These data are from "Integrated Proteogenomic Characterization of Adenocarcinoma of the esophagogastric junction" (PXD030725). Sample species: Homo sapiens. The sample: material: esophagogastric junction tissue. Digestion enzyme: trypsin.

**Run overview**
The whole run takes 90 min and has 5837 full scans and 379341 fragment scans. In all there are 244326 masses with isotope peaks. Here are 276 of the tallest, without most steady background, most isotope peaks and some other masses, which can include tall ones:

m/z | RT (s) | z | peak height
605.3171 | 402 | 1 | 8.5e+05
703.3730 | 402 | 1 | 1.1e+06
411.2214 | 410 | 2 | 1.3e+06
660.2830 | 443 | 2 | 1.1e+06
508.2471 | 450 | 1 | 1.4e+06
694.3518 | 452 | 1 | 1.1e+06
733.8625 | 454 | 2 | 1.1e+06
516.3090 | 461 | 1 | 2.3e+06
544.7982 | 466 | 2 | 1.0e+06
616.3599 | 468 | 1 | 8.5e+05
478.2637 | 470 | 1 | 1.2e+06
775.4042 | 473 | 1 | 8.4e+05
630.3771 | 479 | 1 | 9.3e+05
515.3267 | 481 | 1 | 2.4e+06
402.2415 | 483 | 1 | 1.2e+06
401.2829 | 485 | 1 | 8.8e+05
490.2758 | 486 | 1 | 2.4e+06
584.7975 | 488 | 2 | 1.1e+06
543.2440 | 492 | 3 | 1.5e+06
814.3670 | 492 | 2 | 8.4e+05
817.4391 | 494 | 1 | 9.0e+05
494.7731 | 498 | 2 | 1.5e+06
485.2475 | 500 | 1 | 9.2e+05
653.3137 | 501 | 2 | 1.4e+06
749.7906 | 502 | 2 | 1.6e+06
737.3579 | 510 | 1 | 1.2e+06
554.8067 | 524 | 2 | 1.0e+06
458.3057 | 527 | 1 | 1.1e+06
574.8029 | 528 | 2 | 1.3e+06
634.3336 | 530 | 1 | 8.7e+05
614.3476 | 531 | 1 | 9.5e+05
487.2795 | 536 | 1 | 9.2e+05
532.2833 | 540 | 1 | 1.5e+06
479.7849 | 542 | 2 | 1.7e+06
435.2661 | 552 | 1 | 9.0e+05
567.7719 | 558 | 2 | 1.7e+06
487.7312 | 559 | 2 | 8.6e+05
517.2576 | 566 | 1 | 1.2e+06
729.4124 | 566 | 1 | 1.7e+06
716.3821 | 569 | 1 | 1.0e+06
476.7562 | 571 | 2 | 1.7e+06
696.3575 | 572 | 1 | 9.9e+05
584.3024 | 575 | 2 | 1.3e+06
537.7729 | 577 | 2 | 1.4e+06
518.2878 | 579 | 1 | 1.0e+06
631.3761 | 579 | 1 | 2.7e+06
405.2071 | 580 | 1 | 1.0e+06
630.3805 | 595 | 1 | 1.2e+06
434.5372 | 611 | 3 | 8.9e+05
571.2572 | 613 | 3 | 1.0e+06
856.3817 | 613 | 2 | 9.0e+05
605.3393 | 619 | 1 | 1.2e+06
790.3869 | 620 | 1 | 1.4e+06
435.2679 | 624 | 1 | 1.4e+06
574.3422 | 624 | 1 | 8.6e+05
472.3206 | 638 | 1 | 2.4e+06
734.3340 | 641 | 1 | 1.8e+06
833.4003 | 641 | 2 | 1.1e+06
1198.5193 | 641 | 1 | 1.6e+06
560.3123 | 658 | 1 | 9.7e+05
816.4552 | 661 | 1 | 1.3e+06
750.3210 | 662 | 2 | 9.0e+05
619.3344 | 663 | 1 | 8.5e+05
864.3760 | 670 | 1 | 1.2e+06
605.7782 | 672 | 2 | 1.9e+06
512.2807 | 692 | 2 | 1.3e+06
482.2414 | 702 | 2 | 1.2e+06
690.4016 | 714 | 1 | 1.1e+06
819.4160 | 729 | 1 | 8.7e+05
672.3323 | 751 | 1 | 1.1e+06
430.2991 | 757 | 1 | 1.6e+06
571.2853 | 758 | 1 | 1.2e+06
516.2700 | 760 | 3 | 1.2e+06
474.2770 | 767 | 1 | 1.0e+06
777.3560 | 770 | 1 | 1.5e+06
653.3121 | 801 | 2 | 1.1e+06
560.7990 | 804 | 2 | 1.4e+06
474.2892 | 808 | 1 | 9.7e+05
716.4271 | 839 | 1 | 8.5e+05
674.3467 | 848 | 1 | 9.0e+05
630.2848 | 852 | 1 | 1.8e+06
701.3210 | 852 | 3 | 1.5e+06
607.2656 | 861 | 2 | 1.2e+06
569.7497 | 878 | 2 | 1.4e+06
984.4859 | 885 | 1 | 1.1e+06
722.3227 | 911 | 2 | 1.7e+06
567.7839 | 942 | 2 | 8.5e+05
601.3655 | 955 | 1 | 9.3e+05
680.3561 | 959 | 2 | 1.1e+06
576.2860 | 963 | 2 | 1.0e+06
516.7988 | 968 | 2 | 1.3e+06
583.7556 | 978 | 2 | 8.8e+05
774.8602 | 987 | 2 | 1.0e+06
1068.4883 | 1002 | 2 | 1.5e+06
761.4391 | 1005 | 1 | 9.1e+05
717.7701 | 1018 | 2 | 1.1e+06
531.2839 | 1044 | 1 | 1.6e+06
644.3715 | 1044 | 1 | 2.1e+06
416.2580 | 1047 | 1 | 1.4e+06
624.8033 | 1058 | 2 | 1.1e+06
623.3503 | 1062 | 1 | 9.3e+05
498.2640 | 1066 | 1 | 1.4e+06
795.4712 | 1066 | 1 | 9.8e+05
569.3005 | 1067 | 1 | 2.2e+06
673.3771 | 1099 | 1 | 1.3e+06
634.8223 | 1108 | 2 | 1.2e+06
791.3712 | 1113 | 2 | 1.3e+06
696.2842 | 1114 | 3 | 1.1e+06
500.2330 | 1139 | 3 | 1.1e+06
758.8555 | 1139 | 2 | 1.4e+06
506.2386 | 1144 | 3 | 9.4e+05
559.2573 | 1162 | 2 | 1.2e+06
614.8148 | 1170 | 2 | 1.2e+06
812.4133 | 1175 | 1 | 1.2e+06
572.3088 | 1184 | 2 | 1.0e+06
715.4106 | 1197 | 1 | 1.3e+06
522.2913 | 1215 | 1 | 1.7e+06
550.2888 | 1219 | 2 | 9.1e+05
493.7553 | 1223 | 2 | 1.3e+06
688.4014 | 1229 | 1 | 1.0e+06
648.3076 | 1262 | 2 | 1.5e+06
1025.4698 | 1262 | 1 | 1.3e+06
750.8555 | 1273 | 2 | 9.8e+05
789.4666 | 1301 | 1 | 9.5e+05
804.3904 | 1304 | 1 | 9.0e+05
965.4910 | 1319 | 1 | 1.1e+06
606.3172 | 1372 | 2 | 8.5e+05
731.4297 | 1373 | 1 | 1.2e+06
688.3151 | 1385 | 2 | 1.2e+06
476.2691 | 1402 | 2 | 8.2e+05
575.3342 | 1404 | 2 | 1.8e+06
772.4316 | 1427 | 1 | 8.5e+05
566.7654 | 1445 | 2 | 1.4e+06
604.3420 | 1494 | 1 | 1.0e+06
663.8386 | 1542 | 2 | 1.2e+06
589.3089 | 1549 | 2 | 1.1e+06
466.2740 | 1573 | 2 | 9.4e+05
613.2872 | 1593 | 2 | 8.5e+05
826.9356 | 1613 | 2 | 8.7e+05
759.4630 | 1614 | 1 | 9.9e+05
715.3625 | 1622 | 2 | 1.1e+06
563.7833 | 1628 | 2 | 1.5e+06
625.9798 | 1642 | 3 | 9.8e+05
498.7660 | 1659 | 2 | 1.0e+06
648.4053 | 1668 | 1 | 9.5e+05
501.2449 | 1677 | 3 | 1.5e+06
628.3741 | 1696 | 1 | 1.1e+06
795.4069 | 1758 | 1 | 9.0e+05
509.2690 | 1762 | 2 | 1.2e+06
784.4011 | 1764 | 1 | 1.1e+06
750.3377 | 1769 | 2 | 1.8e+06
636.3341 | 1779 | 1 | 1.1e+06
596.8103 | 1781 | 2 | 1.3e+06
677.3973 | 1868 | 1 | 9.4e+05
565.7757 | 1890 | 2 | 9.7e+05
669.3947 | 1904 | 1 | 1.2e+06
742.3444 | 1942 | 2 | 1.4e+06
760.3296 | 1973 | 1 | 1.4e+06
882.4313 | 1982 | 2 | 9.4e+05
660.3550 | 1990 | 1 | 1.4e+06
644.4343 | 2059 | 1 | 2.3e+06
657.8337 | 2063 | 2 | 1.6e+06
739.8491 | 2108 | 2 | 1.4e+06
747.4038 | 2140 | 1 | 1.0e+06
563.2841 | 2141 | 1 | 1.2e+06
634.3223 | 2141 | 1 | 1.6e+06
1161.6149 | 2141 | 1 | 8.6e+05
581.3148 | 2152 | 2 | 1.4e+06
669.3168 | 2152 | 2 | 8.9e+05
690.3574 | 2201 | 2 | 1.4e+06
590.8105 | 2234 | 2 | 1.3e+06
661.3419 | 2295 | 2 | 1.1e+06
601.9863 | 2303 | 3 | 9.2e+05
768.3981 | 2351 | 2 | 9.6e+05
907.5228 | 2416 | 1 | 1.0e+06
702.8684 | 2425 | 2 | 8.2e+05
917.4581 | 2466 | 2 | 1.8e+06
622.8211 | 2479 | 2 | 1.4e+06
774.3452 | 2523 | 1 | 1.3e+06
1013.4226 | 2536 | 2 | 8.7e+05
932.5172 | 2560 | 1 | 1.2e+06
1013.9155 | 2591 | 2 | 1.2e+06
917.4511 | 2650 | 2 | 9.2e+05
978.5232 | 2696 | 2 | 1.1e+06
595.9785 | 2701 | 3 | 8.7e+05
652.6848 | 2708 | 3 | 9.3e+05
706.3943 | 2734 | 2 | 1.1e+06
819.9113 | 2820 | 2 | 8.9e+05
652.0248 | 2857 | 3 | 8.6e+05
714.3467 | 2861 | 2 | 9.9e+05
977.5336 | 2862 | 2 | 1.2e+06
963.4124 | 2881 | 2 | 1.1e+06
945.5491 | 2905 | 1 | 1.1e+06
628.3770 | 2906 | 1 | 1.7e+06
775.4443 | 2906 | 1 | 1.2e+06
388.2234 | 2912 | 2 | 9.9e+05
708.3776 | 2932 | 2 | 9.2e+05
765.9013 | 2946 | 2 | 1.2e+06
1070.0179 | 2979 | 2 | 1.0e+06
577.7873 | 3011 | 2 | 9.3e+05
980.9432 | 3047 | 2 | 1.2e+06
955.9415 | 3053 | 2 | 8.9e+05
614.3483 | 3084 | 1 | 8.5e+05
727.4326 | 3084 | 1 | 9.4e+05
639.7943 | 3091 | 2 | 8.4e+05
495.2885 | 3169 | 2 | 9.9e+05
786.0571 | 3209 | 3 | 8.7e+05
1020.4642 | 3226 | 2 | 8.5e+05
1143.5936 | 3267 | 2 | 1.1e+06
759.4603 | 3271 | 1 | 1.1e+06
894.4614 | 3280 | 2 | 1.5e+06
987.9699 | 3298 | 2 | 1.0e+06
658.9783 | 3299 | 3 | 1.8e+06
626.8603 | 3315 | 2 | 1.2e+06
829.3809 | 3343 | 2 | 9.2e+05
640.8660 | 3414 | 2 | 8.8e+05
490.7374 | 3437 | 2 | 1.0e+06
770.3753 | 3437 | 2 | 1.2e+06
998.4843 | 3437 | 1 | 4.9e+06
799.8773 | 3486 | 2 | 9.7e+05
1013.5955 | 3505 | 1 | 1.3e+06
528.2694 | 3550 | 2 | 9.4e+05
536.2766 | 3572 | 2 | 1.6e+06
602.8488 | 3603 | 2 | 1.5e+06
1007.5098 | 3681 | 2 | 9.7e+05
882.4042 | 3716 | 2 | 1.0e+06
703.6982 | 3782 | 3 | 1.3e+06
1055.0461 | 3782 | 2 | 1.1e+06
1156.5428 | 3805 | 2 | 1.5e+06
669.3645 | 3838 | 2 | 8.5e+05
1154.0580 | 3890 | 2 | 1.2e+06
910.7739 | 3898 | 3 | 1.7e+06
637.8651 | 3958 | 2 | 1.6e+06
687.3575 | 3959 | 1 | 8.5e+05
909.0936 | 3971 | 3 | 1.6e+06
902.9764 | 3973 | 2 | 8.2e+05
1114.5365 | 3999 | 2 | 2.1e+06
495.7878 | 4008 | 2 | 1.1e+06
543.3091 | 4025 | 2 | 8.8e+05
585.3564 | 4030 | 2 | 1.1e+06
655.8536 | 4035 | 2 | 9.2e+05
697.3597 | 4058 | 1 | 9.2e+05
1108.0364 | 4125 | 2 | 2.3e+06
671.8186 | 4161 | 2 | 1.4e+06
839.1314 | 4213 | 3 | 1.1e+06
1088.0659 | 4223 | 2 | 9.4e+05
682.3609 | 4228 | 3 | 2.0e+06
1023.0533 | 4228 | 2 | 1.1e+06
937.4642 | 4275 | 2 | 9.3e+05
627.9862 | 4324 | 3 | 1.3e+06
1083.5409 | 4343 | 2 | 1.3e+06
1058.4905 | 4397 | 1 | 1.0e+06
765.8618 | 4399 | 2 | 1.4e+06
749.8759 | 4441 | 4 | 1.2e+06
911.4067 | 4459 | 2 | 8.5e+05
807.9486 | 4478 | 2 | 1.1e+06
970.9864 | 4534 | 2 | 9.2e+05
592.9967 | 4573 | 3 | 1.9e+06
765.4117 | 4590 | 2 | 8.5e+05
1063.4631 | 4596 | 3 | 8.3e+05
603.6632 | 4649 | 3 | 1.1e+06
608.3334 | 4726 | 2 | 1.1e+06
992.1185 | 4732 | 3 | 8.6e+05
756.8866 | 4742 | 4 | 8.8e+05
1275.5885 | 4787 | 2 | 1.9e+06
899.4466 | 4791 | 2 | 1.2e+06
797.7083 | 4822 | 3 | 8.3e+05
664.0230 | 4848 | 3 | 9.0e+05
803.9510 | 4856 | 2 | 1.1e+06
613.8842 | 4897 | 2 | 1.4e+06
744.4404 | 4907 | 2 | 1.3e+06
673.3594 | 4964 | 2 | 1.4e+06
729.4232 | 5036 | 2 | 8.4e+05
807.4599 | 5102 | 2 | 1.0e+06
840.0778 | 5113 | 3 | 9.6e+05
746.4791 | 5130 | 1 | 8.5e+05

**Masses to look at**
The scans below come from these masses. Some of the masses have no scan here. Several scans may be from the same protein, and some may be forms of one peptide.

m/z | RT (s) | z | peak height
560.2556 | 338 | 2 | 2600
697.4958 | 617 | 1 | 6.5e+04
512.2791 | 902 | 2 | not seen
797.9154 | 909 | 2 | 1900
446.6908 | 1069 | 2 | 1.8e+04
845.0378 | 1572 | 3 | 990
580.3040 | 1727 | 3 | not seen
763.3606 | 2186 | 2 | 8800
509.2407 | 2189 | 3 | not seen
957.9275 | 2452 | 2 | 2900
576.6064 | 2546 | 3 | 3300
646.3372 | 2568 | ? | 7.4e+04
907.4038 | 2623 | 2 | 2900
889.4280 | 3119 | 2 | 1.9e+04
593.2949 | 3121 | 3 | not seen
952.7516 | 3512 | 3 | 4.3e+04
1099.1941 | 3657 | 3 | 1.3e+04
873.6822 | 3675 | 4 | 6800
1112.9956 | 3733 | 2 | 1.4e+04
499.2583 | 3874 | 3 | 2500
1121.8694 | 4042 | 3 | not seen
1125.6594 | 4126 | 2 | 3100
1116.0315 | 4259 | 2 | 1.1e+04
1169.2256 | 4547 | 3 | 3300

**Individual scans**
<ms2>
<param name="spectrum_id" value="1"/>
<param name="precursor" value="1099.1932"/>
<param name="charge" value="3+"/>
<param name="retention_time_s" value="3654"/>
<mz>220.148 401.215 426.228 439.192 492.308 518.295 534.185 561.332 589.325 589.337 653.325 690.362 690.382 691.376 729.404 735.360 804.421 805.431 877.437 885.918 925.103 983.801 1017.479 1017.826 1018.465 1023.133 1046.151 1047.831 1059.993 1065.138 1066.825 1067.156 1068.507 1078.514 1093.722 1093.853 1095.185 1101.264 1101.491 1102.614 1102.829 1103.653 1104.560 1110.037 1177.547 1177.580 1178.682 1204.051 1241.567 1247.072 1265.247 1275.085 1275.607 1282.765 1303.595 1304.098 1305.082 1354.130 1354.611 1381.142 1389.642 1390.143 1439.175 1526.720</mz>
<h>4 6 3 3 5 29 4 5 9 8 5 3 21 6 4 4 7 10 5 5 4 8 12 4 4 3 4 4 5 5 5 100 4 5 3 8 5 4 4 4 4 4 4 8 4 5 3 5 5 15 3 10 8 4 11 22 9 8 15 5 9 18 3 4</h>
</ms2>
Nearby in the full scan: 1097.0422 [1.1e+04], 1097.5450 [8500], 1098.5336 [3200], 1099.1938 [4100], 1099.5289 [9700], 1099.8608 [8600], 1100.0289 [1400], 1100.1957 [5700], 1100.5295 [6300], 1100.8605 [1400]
Fragment annotation: b4-H2O+ = 401.215, b5+ = 518.295, b6+ = 589.337, y11++ = 653.325, b7+ = 690.382, b8-H2O+ = 729.404, b9+ = 804.421, y7+ = 877.437, b17++ = 885.918, b20++ = 1059.993, y9+ = 1078.514, y10+ = 1177.580, b13-NH3+ = 1241.567, y22++ = 1275.085, y23++ = 1303.595, y23++ iso1 = 1304.098, b25++ = 1354.130, y25-NH3++ = 1381.142, y25++ = 1389.642, y25++ iso1 = 1390.143, y26++ = 1439.175
ID: FVTAVATGGPDNQVHFEGYQVSNQC(+57.02)MALVR [very likely]

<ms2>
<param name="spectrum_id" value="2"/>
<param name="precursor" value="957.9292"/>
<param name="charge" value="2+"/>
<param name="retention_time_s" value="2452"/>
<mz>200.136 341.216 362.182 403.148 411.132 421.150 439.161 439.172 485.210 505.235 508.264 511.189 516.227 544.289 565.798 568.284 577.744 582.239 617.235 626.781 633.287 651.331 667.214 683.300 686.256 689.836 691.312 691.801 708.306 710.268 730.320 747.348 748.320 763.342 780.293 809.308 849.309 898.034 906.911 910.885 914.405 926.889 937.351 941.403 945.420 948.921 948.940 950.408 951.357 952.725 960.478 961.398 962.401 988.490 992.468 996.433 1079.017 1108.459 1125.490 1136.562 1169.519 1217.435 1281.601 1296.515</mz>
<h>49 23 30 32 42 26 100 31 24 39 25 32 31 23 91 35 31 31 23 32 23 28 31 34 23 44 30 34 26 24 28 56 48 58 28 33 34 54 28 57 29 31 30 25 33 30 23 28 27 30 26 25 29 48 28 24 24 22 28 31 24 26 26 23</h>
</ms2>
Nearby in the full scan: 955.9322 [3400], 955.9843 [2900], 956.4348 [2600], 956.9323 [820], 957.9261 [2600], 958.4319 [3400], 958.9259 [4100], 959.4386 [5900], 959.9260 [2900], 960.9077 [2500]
Fragment annotation: y5+ = 505.235, y10++ = 568.284, b6+ = 617.235, y6+ = 633.287, y7-NH3+ = 730.320, y7+ = 747.348, b7+ = 780.293, precursor-H2O++ = 948.921, y9+ = 988.490, y11-NH3+ = 1281.601
ID: IEDDGSYFQINQDGGTR [very likely]

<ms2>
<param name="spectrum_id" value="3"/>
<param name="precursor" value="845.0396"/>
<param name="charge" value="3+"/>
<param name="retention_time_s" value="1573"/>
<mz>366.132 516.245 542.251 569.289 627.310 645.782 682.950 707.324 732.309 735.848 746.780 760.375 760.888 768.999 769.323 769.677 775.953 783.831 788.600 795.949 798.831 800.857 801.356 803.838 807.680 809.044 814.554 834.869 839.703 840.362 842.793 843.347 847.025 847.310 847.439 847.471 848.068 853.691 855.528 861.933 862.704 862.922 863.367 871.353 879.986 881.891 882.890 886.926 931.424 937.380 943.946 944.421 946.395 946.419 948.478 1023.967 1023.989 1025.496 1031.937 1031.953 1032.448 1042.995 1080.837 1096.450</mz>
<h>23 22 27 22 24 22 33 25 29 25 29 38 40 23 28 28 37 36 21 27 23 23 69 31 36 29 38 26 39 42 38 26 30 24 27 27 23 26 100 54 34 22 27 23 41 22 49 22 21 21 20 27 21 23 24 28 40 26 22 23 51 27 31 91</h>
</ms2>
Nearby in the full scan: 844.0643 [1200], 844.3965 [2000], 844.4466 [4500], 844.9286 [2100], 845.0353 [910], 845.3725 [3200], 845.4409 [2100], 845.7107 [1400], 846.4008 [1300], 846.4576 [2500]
Fragment annotation: y14++ = 881.891, y15++ = 946.419, y17++ = 1031.937, y17++ iso1 = 1032.448, y18++ = 1096.450
ID: LDLEGNEYPIHSTPNC(+57.02)HDHER [toss-up]

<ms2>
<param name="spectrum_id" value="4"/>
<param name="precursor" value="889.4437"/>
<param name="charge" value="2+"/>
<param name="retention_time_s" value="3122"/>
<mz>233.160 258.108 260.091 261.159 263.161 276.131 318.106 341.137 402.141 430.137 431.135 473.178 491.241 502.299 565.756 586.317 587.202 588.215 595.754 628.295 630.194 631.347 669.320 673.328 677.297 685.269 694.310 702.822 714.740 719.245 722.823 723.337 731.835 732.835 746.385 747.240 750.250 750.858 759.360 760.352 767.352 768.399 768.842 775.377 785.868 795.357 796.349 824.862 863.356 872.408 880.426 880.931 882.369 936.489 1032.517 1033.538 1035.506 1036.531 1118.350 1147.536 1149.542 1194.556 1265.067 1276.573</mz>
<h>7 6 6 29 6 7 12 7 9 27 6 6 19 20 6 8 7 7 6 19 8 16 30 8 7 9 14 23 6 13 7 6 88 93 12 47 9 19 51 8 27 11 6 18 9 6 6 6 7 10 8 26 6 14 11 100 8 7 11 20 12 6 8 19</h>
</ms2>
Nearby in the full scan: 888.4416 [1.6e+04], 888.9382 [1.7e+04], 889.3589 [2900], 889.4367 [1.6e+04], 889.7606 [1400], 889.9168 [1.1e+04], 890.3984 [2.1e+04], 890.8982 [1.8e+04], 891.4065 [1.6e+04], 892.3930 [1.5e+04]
Fragment annotation: b2+ = 261.159, y4+ = 491.241, b4+ = 502.299, y10-NH3++ = 565.756, y5+ = 628.295, b5+ = 631.347, y12-NH3++ = 694.310, y12++ = 702.822, b6+ = 746.385, y13-NH3++ = 750.858, y13++ = 759.360, y6+ = 775.377, b8-H2O+ = 872.408, precursor-H2O++ = 880.426, precursor-NH3++ = 880.931, y9+ = 1032.517, y10+ = 1147.536, y11+ = 1276.573
ID: FILQEDGSLFHEQSK [near certain]
Likely also present: MDAPDGC(+57.02)PPAVYEVMK, charge 2, m/z 890.39; its peaks: b7+ = 747.240, y6+ = 768.399, y8+ = 936.489, y9+ = 1033.538

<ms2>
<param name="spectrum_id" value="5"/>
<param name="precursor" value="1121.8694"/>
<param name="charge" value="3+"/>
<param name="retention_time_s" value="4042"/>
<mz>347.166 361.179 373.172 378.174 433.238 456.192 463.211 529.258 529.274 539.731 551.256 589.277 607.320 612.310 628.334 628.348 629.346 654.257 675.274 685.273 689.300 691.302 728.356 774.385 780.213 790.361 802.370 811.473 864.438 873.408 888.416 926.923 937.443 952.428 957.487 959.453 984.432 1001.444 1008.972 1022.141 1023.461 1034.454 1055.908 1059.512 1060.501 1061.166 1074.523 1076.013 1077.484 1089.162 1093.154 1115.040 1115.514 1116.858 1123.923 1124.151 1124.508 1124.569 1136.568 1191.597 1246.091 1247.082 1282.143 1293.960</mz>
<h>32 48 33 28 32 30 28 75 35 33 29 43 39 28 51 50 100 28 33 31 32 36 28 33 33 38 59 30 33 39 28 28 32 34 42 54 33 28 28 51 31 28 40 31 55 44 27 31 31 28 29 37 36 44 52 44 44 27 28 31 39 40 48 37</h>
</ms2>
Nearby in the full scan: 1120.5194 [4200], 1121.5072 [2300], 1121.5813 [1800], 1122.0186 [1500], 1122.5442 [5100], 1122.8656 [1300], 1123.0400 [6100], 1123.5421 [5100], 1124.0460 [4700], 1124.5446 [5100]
Fragment annotation: b5+ = 529.258, b7+ = 802.370, b8+ = 873.408, y17++ = 957.487, y22++ = 1246.091
ID: VSLNDC(+57.02)LAC(+57.02)SGC(+57.02)ITSAETVLITQQSHEELK [toss-up]

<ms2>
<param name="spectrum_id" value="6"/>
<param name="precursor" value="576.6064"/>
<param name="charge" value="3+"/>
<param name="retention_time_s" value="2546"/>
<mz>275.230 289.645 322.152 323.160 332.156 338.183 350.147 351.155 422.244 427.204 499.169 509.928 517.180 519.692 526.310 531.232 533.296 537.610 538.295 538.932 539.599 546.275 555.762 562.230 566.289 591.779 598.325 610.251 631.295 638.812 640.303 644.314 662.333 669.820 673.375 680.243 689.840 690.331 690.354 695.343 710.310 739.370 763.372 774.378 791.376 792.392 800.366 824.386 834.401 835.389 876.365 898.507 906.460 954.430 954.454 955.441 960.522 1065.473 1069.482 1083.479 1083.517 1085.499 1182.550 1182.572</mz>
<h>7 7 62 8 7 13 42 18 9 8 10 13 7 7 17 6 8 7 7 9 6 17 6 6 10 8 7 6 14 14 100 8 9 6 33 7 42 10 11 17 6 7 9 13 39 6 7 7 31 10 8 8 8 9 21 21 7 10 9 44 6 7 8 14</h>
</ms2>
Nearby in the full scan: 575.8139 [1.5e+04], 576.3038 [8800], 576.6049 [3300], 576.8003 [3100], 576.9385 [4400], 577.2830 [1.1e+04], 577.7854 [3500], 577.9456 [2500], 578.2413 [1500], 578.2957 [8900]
Fragment annotation: a2+ = 322.152, y5-NH3++ = 323.160, b2+ = 350.147, y10+++ = 427.204, int EEEE = 517.180, y4+ = 533.296, b4+ = 546.275, y9++ = 591.779, y10-H2O++ = 631.295, y10++ = 640.303, y5-H2O+ = 644.314, y5+ = 662.333, y11++ = 689.840, b6+ = 774.378, y6+ = 791.376, y7+ = 954.430, y8-H2O+ = 1065.473, y8+ = 1083.479, y9+ = 1182.550
ID: YWVPVEYEEEEKK [near certain]

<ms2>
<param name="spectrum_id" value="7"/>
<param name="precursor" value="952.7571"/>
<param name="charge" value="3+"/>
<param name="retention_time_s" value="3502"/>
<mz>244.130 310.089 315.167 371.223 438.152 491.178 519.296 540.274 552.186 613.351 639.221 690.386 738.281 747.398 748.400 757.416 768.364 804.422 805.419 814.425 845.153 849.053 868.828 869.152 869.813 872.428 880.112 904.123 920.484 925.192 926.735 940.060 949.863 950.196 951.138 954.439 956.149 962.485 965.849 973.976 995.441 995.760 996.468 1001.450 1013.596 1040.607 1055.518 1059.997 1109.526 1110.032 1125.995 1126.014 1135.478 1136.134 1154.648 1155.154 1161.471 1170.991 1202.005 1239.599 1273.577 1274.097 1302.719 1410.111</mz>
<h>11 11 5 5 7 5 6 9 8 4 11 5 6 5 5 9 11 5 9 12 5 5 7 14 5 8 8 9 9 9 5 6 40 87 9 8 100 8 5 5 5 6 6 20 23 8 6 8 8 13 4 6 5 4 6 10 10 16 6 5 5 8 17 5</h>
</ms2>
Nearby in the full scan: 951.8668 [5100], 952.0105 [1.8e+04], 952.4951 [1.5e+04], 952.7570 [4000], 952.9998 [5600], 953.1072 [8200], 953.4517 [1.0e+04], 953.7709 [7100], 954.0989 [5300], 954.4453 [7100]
Relative to scan 1, the neutral mass is about 439.31 Da lighter. The peaks in common include that scan's b7+, b9+ and b20++. Moved by the same mass: that scan's y9+ to 639.221 (y5+ here), y10+ to 738.281 (y6+ here).
Fragment annotation: y2+ = 310.089, y3+ = 438.152, y4+ = 552.186, y5+ = 639.221, b7+ = 690.386, y6+ = 738.281, b8+ = 747.398, b9+ = 804.422, b20++ = 1059.997, b21++ = 1109.526, b21++ iso1 = 1110.032, y21-NH3++ = 1161.471, b24++ = 1274.097
ID: FVTAVATGGPDNQVHFEGYQVSNQC(+57.02)M [very likely]

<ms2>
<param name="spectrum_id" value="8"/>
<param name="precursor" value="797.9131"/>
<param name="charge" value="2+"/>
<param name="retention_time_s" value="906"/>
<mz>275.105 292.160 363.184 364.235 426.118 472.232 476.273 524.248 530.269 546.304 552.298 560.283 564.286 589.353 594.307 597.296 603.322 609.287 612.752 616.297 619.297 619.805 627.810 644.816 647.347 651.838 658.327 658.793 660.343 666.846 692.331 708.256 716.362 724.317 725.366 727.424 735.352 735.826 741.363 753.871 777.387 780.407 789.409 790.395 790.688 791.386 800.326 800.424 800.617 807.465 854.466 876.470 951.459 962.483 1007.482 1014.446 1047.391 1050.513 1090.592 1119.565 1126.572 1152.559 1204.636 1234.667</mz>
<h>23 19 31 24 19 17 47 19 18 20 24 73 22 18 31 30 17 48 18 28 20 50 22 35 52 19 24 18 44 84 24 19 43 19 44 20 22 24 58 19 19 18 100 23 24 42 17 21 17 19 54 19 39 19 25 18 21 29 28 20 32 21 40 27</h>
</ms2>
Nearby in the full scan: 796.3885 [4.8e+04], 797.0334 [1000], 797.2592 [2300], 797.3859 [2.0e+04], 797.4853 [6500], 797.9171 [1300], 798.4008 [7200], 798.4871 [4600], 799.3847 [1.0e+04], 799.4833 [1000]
Fragment annotation: y3+ = 363.184, y4+ = 476.273, b9++ = 560.283, y5+ = 589.353, y10-NH3++ = 594.307, b11-NH3++ = 651.838, y11-NH3++ = 658.327, b11++ = 660.343, y11++ = 666.846, b6+ = 741.363, precursor-NH3++ = 789.409, y7+ = 854.466, y9+ = 1090.592, b9+ = 1119.565, y10+ = 1204.636
ID: VYQNHVQHLISEK [near certain]

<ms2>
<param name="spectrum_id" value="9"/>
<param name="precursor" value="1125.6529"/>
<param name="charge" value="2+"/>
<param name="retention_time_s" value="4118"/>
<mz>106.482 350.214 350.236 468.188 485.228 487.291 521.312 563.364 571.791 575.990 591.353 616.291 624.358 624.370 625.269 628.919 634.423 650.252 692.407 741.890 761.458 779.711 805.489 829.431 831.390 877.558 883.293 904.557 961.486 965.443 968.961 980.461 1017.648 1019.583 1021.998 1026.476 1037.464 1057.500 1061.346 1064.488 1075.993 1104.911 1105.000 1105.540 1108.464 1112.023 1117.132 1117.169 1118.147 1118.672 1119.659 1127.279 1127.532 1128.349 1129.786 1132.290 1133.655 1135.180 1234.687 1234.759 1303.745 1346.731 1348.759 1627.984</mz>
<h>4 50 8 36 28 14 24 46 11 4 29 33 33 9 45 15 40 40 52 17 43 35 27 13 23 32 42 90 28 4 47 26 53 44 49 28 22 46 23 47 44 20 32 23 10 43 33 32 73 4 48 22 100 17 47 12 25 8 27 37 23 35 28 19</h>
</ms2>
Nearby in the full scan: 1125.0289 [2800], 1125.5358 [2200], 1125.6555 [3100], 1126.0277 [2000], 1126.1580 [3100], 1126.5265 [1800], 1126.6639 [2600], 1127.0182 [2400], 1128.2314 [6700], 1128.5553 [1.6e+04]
Fragment annotation: b3+ = 350.214, y4+ = 487.291, a5+ = 563.364, b5+ = 591.353, y5+ = 624.358, b6+ = 692.407, b7+ = 805.489, b8+ = 904.557, b9+ = 1017.648, y18++ = 1019.583, precursor-NH3++ = 1117.132, b12+ = 1303.745, y12+ = 1346.731
ID: LVHLQTLVLNGN(+0.98)PLLHAQLR [toss-up]; or LVHLQTLVLN(+0.98)GNPLLHAQLR [toss-up]
Too few site-determining ions to place the modification firmly.

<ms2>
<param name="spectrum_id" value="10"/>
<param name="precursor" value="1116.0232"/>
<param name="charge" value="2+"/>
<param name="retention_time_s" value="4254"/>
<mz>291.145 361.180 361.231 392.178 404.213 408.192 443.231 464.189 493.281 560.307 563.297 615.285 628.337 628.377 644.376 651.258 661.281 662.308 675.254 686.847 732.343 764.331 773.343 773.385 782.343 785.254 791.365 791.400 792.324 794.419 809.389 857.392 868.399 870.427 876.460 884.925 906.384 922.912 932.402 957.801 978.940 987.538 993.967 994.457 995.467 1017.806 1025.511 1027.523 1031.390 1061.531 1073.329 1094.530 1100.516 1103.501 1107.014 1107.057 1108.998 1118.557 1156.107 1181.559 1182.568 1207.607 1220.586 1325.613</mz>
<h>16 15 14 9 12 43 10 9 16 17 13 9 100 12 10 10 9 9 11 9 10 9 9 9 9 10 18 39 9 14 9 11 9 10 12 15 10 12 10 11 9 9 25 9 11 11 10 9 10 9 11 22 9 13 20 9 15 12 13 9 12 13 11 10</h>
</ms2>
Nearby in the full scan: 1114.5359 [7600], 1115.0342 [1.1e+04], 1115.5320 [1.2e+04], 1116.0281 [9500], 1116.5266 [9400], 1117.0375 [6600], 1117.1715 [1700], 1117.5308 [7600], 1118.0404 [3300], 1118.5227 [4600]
Fragment annotation: y3+ = 404.213, b3+ = 408.192, b6+ = 782.343, y7-NH3+ = 906.384, y16++ = 993.967, precursor-H2O++ = 1107.014
ID: LMYIC(+57.02)TDQLGLEQDFEQK [toss-up]; or DLYANTVLSGGTTM(+15.99)YPGIADR [long shot]
The evidence is split between these peptides.

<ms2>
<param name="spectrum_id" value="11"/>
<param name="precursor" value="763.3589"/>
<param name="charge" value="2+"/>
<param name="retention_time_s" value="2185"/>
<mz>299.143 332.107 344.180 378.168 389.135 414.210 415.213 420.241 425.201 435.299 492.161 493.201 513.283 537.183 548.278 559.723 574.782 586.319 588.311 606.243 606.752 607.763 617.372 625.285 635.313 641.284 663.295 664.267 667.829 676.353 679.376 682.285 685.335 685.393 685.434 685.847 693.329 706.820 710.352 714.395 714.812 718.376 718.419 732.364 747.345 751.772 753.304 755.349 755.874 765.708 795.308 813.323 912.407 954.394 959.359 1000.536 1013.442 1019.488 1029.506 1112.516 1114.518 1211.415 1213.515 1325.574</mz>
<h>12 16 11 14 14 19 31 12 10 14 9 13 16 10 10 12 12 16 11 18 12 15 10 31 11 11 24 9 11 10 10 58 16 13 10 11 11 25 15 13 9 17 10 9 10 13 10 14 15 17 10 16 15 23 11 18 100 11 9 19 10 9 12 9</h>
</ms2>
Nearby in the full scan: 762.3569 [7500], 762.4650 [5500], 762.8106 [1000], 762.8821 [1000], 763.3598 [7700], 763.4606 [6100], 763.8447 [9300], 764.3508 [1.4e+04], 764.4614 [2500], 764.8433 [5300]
Fragment annotation: b3+ = 414.210, y3+ = 425.201, b4+ = 513.283, y10++ = 625.285, y5-H2O+ = 664.267, y5+ = 682.285, y11++ = 706.820, y6-H2O+ = 795.308, y6+ = 813.323, y7+ = 912.407, y8+ = 1013.442, y9+ = 1112.516
ID: IYHVTVMPC(+57.02)YDK [near certain]

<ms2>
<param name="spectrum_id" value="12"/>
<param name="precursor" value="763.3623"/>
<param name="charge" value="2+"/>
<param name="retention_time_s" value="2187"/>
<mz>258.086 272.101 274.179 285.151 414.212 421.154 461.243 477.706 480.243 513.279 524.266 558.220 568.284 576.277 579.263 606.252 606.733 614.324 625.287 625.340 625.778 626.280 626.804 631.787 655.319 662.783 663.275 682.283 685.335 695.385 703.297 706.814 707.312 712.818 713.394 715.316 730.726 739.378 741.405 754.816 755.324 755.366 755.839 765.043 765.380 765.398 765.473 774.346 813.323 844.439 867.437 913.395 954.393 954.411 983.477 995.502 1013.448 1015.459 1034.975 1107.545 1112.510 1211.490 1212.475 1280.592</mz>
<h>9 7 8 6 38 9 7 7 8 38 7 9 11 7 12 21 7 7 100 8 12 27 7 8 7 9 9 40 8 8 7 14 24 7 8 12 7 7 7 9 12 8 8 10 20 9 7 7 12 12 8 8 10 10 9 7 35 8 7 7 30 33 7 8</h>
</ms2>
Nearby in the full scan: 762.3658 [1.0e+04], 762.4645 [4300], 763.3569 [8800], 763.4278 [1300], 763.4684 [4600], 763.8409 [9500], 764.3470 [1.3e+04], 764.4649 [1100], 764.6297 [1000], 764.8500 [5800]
Same precursor as scan 11 and at about the same time. Shared peaks include that scan's b3+, b4+, y5+, y6+, y8+, y9+, y10++ and y11++.
Fragment annotation: b3+ = 414.212, int PC(+57.02)Y = 421.154, b4+ = 513.279, b5+ = 614.324, y10++ = 625.287, y5+ = 682.283, b6-H2O+ = 695.385, y11++ = 706.814, b6+ = 713.394, y6+ = 813.323, b7+ = 844.439, y8+ = 1013.448, y9+ = 1112.510
ID: IYHVTVMPC(+57.02)YDK [near certain]

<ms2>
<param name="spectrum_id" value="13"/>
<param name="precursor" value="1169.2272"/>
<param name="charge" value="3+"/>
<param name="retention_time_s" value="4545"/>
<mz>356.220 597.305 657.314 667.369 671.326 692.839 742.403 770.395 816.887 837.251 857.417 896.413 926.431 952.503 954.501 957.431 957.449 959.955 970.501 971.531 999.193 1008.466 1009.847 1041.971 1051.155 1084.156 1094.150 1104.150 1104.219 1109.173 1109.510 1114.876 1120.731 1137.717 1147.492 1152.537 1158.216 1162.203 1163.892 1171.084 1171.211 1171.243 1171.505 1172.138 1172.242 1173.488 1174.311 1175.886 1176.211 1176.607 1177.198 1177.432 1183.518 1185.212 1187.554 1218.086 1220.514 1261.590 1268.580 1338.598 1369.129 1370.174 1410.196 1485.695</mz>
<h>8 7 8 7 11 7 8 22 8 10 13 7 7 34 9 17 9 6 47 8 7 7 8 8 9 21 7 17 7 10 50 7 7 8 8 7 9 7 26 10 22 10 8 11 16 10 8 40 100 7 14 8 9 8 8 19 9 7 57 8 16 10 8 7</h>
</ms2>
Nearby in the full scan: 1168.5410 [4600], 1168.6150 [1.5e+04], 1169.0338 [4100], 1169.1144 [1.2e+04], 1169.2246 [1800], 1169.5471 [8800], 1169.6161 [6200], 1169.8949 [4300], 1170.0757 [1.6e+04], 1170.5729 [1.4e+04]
Fragment annotation: b3+ = 356.220, y5+ = 597.305, b6+ = 671.326, b7+ = 770.395, b8+ = 857.417, y8+ = 926.431, b9-H2O+ = 952.503, y18++ = 957.431, b9+ = 970.501, y24++ = 1268.580
ID: LLEEEGVSLPDLEPAPLDSLC(+57.02)SGASAEEPTSHR [very likely]

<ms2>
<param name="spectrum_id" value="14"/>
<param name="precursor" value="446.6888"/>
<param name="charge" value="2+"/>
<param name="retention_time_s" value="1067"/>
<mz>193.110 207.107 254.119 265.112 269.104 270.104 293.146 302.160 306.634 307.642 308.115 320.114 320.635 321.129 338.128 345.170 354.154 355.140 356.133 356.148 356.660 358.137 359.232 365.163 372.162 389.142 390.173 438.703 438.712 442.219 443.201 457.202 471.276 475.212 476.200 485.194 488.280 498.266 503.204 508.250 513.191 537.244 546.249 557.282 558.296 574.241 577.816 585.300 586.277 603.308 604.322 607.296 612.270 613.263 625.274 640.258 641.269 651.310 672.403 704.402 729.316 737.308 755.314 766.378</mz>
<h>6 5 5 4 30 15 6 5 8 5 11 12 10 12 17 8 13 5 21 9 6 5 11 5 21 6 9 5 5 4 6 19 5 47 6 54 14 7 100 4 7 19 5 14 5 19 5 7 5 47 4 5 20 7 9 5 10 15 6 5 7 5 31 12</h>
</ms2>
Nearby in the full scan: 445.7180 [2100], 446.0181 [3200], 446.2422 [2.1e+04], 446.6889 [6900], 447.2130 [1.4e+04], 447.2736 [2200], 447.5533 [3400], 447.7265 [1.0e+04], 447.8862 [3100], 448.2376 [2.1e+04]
Fragment annotation: b2+ = 269.104, b5++ = 320.635, b3-H2O+ = 338.128, b3+ = 356.133, b6++ = 356.148, y3-H2O+ = 372.162, y3+ = 390.173, int SFHA = 443.201, a4+ = 475.212, b4-H2O+ = 485.194, b4+ = 503.204, y4+ = 537.244, a5+ = 612.270, b5+ = 640.258, y6-H2O+ = 737.308, y6+ = 755.314
ID: HMSFHAY [very likely]

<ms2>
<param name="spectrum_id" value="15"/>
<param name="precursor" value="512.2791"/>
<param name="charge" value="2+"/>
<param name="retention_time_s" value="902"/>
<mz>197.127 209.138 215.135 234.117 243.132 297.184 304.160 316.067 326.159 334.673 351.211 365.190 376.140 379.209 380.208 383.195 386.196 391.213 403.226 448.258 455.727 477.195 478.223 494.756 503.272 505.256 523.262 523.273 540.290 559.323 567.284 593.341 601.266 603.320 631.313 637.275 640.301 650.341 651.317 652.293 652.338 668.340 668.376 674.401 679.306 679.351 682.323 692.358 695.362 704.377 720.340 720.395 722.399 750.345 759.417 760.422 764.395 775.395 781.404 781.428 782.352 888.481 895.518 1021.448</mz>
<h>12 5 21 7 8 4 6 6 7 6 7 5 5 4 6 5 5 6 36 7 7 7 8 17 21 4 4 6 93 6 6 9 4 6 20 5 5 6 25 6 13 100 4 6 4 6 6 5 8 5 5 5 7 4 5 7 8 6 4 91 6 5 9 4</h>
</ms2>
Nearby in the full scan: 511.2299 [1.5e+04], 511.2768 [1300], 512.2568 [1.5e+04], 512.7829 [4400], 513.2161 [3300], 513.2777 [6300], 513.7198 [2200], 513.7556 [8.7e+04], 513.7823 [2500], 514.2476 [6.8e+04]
Fragment annotation: a2+ = 215.135, b2+ = 243.132, y2+ = 304.160, y5-NH3++ = 326.159, y5++ = 334.673, int QHV = 365.190, y3-NH3+ = 386.196, y6++ = 391.213, y3+ = 403.226, precursor-H2O++ = 503.272, y4-NH3+ = 523.262, y4+ = 540.290, b5-H2O+ = 603.320, y5-H2O+ = 650.341, y5-NH3+ = 651.317, y5+ = 668.340, b6+ = 720.395, y6-NH3+ = 764.395, y6+ = 781.428
ID: ELLQHVER [near certain]

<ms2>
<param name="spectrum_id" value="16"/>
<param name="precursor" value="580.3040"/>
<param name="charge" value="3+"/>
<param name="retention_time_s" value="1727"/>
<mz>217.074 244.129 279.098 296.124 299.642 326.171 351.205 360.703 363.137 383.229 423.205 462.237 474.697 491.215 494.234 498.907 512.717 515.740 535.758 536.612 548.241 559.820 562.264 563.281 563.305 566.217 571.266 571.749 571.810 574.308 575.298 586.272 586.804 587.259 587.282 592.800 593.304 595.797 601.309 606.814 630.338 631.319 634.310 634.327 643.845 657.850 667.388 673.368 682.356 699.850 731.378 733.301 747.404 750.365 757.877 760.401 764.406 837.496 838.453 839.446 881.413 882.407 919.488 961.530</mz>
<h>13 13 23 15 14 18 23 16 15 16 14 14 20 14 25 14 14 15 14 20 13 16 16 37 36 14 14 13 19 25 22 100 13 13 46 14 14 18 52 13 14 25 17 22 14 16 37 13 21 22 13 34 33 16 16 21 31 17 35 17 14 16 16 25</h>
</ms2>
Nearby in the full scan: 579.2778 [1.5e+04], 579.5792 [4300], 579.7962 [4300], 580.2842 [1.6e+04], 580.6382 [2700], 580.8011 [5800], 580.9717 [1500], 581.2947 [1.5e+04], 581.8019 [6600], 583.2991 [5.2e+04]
Fragment annotation: int GVS = 244.129, precursor-H2O+++ = 574.308, y12-H2O++ = 586.804, y12-NH3++ = 587.282, b13-NH3++ = 592.800, b13-NH3++ iso1 = 593.304, y12++ = 595.797, b13++ = 601.309, y13++ = 631.319, b14++ = 657.850, y6+ = 682.356, y14++ = 699.850, b15++ = 731.378, b8+ = 764.406, y8+ = 838.453
ID: IINHAAGSHGVSGIFMK [near certain]

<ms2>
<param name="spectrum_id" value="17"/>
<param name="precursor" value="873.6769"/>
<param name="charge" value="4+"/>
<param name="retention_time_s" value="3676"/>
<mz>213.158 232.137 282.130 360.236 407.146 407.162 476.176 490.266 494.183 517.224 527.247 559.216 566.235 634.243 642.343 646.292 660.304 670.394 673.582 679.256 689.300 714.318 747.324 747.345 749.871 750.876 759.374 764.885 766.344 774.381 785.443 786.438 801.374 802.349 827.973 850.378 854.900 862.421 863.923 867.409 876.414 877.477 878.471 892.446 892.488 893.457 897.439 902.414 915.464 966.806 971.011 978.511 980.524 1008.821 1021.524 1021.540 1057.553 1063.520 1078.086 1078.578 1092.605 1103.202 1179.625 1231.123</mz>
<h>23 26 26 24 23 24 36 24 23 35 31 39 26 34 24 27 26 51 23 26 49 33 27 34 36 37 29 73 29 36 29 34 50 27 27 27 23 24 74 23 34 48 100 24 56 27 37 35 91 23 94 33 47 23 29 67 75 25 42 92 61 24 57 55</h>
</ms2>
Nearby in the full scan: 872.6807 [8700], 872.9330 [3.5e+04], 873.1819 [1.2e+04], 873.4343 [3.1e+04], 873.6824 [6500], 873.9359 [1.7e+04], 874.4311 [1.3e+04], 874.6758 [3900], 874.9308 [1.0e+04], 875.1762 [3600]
Fragment annotation: b6+ = 689.300, y24+++ = 897.439, y17++ = 971.011, y8-H2O+ = 980.524, y18++ = 1021.540, y19++ = 1078.086
ID: VSLNDC(+57.02)LAC(+57.02)SGC(+57.02)ITSAETVLITQQSHEELKK [toss-up]

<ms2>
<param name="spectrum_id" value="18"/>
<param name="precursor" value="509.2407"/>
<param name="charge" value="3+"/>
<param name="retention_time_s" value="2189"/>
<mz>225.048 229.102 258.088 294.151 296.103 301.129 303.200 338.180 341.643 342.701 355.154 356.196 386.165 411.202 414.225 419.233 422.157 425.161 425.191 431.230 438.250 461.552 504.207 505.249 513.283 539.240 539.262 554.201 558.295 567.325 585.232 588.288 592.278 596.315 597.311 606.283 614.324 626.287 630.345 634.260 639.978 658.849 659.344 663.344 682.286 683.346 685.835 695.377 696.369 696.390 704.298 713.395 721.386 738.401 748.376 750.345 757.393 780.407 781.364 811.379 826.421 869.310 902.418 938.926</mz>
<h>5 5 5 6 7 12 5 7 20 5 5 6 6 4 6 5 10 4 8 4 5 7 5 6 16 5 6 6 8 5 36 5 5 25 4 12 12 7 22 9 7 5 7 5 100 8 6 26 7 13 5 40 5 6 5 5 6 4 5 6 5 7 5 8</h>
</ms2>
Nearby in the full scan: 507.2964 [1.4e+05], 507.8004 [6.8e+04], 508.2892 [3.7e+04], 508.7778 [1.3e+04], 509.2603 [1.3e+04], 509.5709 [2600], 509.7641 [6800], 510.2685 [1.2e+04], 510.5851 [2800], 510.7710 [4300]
The same neutral mass as scan 12, in a different charge state and at about the same time. Recurring here: that scan's b4+, b5+, b6+ and y5+.
Fragment annotation: int MP = 229.102, int PC(+57.02) = 258.088, int YH = 301.129, int HVT = 338.180, y5++ = 341.643, int VTVM = 431.230, b4+ = 513.283, y4+ = 585.232, b5-H2O+ = 596.315, b5+ = 614.324, y5+ = 682.286, b6-H2O+ = 695.377, b6+ = 713.395, b7-H2O+ = 826.421
ID: IYHVTVMPC(+57.02)YDK [very likely]

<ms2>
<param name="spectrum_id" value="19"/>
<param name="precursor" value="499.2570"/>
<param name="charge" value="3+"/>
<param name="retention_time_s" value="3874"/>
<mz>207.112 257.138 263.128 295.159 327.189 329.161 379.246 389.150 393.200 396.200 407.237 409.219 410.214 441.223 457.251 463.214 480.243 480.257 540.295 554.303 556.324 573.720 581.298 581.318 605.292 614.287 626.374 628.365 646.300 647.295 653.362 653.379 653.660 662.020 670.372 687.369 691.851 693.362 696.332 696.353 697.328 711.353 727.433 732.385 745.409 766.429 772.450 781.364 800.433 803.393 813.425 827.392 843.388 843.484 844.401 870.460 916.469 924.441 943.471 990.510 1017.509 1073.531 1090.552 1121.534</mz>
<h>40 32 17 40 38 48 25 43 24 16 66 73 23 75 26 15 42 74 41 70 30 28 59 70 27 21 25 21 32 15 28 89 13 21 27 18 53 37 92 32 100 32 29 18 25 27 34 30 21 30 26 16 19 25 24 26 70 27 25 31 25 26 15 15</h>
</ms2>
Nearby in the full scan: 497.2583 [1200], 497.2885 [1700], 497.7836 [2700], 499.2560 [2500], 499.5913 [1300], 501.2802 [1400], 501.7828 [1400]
Fragment annotation: b6++ = 327.189, b4+ = 407.237, y3+ = 409.219, int GVHF = 441.223, y8-NH3++ = 463.214, y4+ = 480.257, b5+ = 554.303, y5+ = 581.298, y10-NH3++ = 605.292, b6+ = 653.379, y12++ = 691.851, y6+ = 696.332, b7+ = 800.433, y7+ = 843.388, y8-H2O+ = 924.441
ID: IGVHFVFDTAFSR [near certain]

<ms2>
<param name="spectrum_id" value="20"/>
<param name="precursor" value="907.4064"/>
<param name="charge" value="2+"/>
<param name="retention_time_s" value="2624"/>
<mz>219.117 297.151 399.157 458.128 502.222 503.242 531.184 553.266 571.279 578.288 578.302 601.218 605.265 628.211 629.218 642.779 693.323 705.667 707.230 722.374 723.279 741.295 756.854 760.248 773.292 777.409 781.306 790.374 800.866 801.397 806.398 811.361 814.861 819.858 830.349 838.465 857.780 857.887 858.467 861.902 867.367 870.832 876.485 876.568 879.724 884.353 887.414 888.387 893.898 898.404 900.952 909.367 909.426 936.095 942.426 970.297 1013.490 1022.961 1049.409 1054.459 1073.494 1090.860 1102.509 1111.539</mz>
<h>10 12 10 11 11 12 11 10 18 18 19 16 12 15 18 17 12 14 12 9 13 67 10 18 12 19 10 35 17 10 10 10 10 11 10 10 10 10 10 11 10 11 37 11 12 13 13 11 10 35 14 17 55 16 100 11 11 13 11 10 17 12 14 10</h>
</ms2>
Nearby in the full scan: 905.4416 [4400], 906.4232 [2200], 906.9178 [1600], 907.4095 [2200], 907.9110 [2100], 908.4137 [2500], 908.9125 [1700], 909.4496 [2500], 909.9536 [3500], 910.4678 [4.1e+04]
Fragment annotation: y5+ = 578.302, b6+ = 628.211, y6+ = 693.323, b7-H2O+ = 723.279, b7+ = 741.295, y7+ = 790.374, precursor-H2O++ = 898.404, y9+ = 1073.494
ID: SGC(+57.02)EGHLPWPN(+0.98)GIC(+57.02)TK [likely]

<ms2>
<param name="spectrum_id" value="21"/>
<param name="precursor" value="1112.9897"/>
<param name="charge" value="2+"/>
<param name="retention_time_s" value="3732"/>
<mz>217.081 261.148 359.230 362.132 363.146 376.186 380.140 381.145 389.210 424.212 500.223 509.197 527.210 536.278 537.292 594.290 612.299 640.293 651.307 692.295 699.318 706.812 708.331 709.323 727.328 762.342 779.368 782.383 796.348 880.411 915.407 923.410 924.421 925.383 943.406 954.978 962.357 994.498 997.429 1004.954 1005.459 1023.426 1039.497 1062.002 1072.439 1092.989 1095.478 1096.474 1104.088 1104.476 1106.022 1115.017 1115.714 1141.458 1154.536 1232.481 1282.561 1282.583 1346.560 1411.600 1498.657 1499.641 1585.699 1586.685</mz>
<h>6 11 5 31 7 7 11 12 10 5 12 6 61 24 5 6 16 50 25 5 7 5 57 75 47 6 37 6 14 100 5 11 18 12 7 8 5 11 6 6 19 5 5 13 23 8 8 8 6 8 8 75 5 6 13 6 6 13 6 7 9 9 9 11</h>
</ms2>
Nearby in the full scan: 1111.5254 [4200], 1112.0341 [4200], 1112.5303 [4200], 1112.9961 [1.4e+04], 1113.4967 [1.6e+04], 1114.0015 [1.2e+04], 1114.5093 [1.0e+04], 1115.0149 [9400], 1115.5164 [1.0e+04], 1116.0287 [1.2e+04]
Fragment annotation: b2+ = 217.081, b3-H2O+ = 362.132, b3+ = 380.140, y3+ = 389.210, b4-H2O+ = 509.197, b4+ = 527.210, y4+ = 536.278, a5+ = 612.299, b5+ = 640.293, y5+ = 651.307, y6+ = 708.331, b6-H2O+ = 709.323, b6+ = 727.328, y7-NH3+ = 762.342, y7+ = 779.368, b7-H2O+ = 796.348, y8+ = 880.411, a8+ = 915.407, y16++ = 923.410, b8-H2O+ = 925.383, b8+ = 943.406, y17++ = 1004.954, b9+ = 1072.439, precursor-NH3++ = 1104.476, b10+ = 1232.481, y11+ = 1282.583, y12+ = 1411.600, y13+ = 1498.657, b13-H2O+ = 1499.641, y14+ = 1585.699
ID: DTYFLSSEEC(+57.02)ITAGDFQNK [near certain]

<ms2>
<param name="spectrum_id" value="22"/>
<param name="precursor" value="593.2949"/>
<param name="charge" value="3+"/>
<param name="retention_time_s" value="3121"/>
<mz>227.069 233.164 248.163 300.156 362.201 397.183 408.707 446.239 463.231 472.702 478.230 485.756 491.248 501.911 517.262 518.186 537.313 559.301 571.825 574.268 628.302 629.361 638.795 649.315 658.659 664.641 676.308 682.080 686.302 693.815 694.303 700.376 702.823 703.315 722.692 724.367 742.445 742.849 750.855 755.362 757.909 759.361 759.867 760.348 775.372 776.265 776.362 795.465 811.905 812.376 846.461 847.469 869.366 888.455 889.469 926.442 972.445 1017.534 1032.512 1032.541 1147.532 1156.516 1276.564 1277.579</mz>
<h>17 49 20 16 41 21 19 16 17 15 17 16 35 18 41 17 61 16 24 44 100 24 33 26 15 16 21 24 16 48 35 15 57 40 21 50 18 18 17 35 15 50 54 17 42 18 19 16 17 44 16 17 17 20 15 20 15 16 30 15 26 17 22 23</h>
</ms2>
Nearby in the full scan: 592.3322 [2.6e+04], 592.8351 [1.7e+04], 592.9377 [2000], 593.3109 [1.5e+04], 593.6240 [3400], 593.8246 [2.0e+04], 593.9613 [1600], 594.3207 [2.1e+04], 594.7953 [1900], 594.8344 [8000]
Same neutral mass as scan 4, in a different charge state and at about the same time. Recurring here: that scan's y4+, y5+, y6+, y9+, y10+, y11+, y12++ and y13++.
Fragment annotation: a2+ = 233.164, y3+ = 362.201, y4+ = 491.248, y10++ = 574.268, y5+ = 628.302, y11++ = 638.795, y12-H2O++ = 693.815, y12-NH3++ = 694.303, y12++ = 702.823, y13-NH3++ = 750.855, y13++ = 759.361, y13++ iso1 = 759.867, y6+ = 775.372, y7+ = 888.455, y9+ = 1032.512, y10+ = 1147.532, y11+ = 1276.564
ID: FILQEDGSLFHEQSK [near certain]

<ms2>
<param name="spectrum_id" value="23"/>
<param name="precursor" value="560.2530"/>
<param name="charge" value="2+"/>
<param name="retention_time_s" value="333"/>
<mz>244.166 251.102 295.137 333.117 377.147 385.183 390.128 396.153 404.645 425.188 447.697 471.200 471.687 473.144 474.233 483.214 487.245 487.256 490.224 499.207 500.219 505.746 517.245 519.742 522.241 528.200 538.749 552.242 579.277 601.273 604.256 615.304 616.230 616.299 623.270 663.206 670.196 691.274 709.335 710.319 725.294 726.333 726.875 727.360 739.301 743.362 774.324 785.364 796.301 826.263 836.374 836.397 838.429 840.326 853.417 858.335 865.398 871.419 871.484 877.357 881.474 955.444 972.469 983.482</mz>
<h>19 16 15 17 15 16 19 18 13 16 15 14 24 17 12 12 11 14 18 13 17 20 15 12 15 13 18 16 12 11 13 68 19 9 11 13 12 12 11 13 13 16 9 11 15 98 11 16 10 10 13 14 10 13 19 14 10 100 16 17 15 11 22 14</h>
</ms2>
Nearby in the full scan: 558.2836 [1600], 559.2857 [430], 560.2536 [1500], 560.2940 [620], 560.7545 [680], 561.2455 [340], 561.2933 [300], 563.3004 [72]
Fragment annotation: y2+ = 244.166, b3+ = 377.147, int QQQ = 385.183, y4+ = 487.256, y5+ = 615.304, b5-NH3+ = 616.230, y6-NH3+ = 726.333, y6+ = 743.362, y7-H2O+ = 853.417, b7-H2O+ = 858.335, y7+ = 871.419, y8-NH3+ = 955.444, y8+ = 972.469
ID: M(+15.99)TQQQENPK [near certain]

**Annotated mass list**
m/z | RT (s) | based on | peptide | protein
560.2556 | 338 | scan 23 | M(+15.99)TQQQENPK | FLII
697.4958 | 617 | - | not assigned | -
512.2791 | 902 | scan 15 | ELLQHVER | CIAO3
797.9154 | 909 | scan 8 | VYQNHVQHLISEK | ARHGAP5
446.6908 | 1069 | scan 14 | HMSFHAY | NPLOC4
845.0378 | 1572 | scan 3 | LDLEGNEYPIHSTPNC(+57.02)HDHER (uncertain) | ARHGAP5, if the peptide is right
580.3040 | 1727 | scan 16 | IINHAAGSHGVSGIFMK | ERGIC2
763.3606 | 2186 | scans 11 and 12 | IYHVTVMPC(+57.02)YDK | CIAO3
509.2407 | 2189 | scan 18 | IYHVTVMPC(+57.02)YDK | CIAO3
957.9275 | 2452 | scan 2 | IEDDGSYFQINQDGGTR | CIAO3
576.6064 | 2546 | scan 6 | YWVPVEYEEEEKK | FLII
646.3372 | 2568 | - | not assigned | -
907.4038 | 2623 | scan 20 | SGC(+57.02)EGHLPWPN(+0.98)GIC(+57.02)TK (uncertain) | NPLOC4, if the peptide is right
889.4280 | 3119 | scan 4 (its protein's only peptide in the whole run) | FILQEDGSLFHEQSK | GALNT12 (rests on one peptide)
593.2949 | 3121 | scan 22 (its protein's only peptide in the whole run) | FILQEDGSLFHEQSK | GALNT12 (rests on one peptide)
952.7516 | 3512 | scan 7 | FVTAVATGGPDNQVHFEGYQVSNQC(+57.02)M | NPLOC4
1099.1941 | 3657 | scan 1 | FVTAVATGGPDNQVHFEGYQVSNQC(+57.02)MALVR | NPLOC4
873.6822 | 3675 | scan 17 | VSLNDC(+57.02)LAC(+57.02)SGC(+57.02)ITSAETVLITQQSHEELKK (uncertain) | CIAO3, if the peptide is right
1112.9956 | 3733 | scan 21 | DTYFLSSEEC(+57.02)ITAGDFQNK | NPLOC4
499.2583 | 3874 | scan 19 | IGVHFVFDTAFSR | CIAO3
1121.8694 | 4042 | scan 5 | VSLNDC(+57.02)LAC(+57.02)SGC(+57.02)ITSAETVLITQQSHEELK (uncertain) | CIAO3, if the peptide is right
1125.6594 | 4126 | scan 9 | LVHLQTLVLNGN(+0.98)PLLHAQLR (site uncertain) | FLII
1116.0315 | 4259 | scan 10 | LMYIC(+57.02)TDQLGLEQDFEQK (uncertain) | ARHGAP5, if the peptide is right
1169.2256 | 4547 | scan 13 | LLEEEGVSLPDLEPAPLDSLC(+57.02)SGASAEEPTSHR | CIAO3

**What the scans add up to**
- Scans 1, 7, 14 and 21: 4 peptides of Nuclear protein localization protein 4 homolog (NPLOC4, Q8TAT6). These scans cover residues 161-167, 332-350 and 367-396 of its 608 residues. Scan 20 may belong here too.
- Scans 2, 11, 12, 13, 15, 18 and 19: 5 peptides of Cytosolic iron-sulfur assembly component 3 (CIAO3, Q9H6Q4). These scans cover residues 43-59, 146-158, 238-249, 280-312 and 415-422 of its 476 residues. Scans 5 and 17 may belong here too.
- Scans 6, 9 and 23: 3 peptides of Protein flightless-1 homolog (FLII, Q13045). These scans cover residues 173-192, 940-952 and 1021-1029 of its 1269 residues.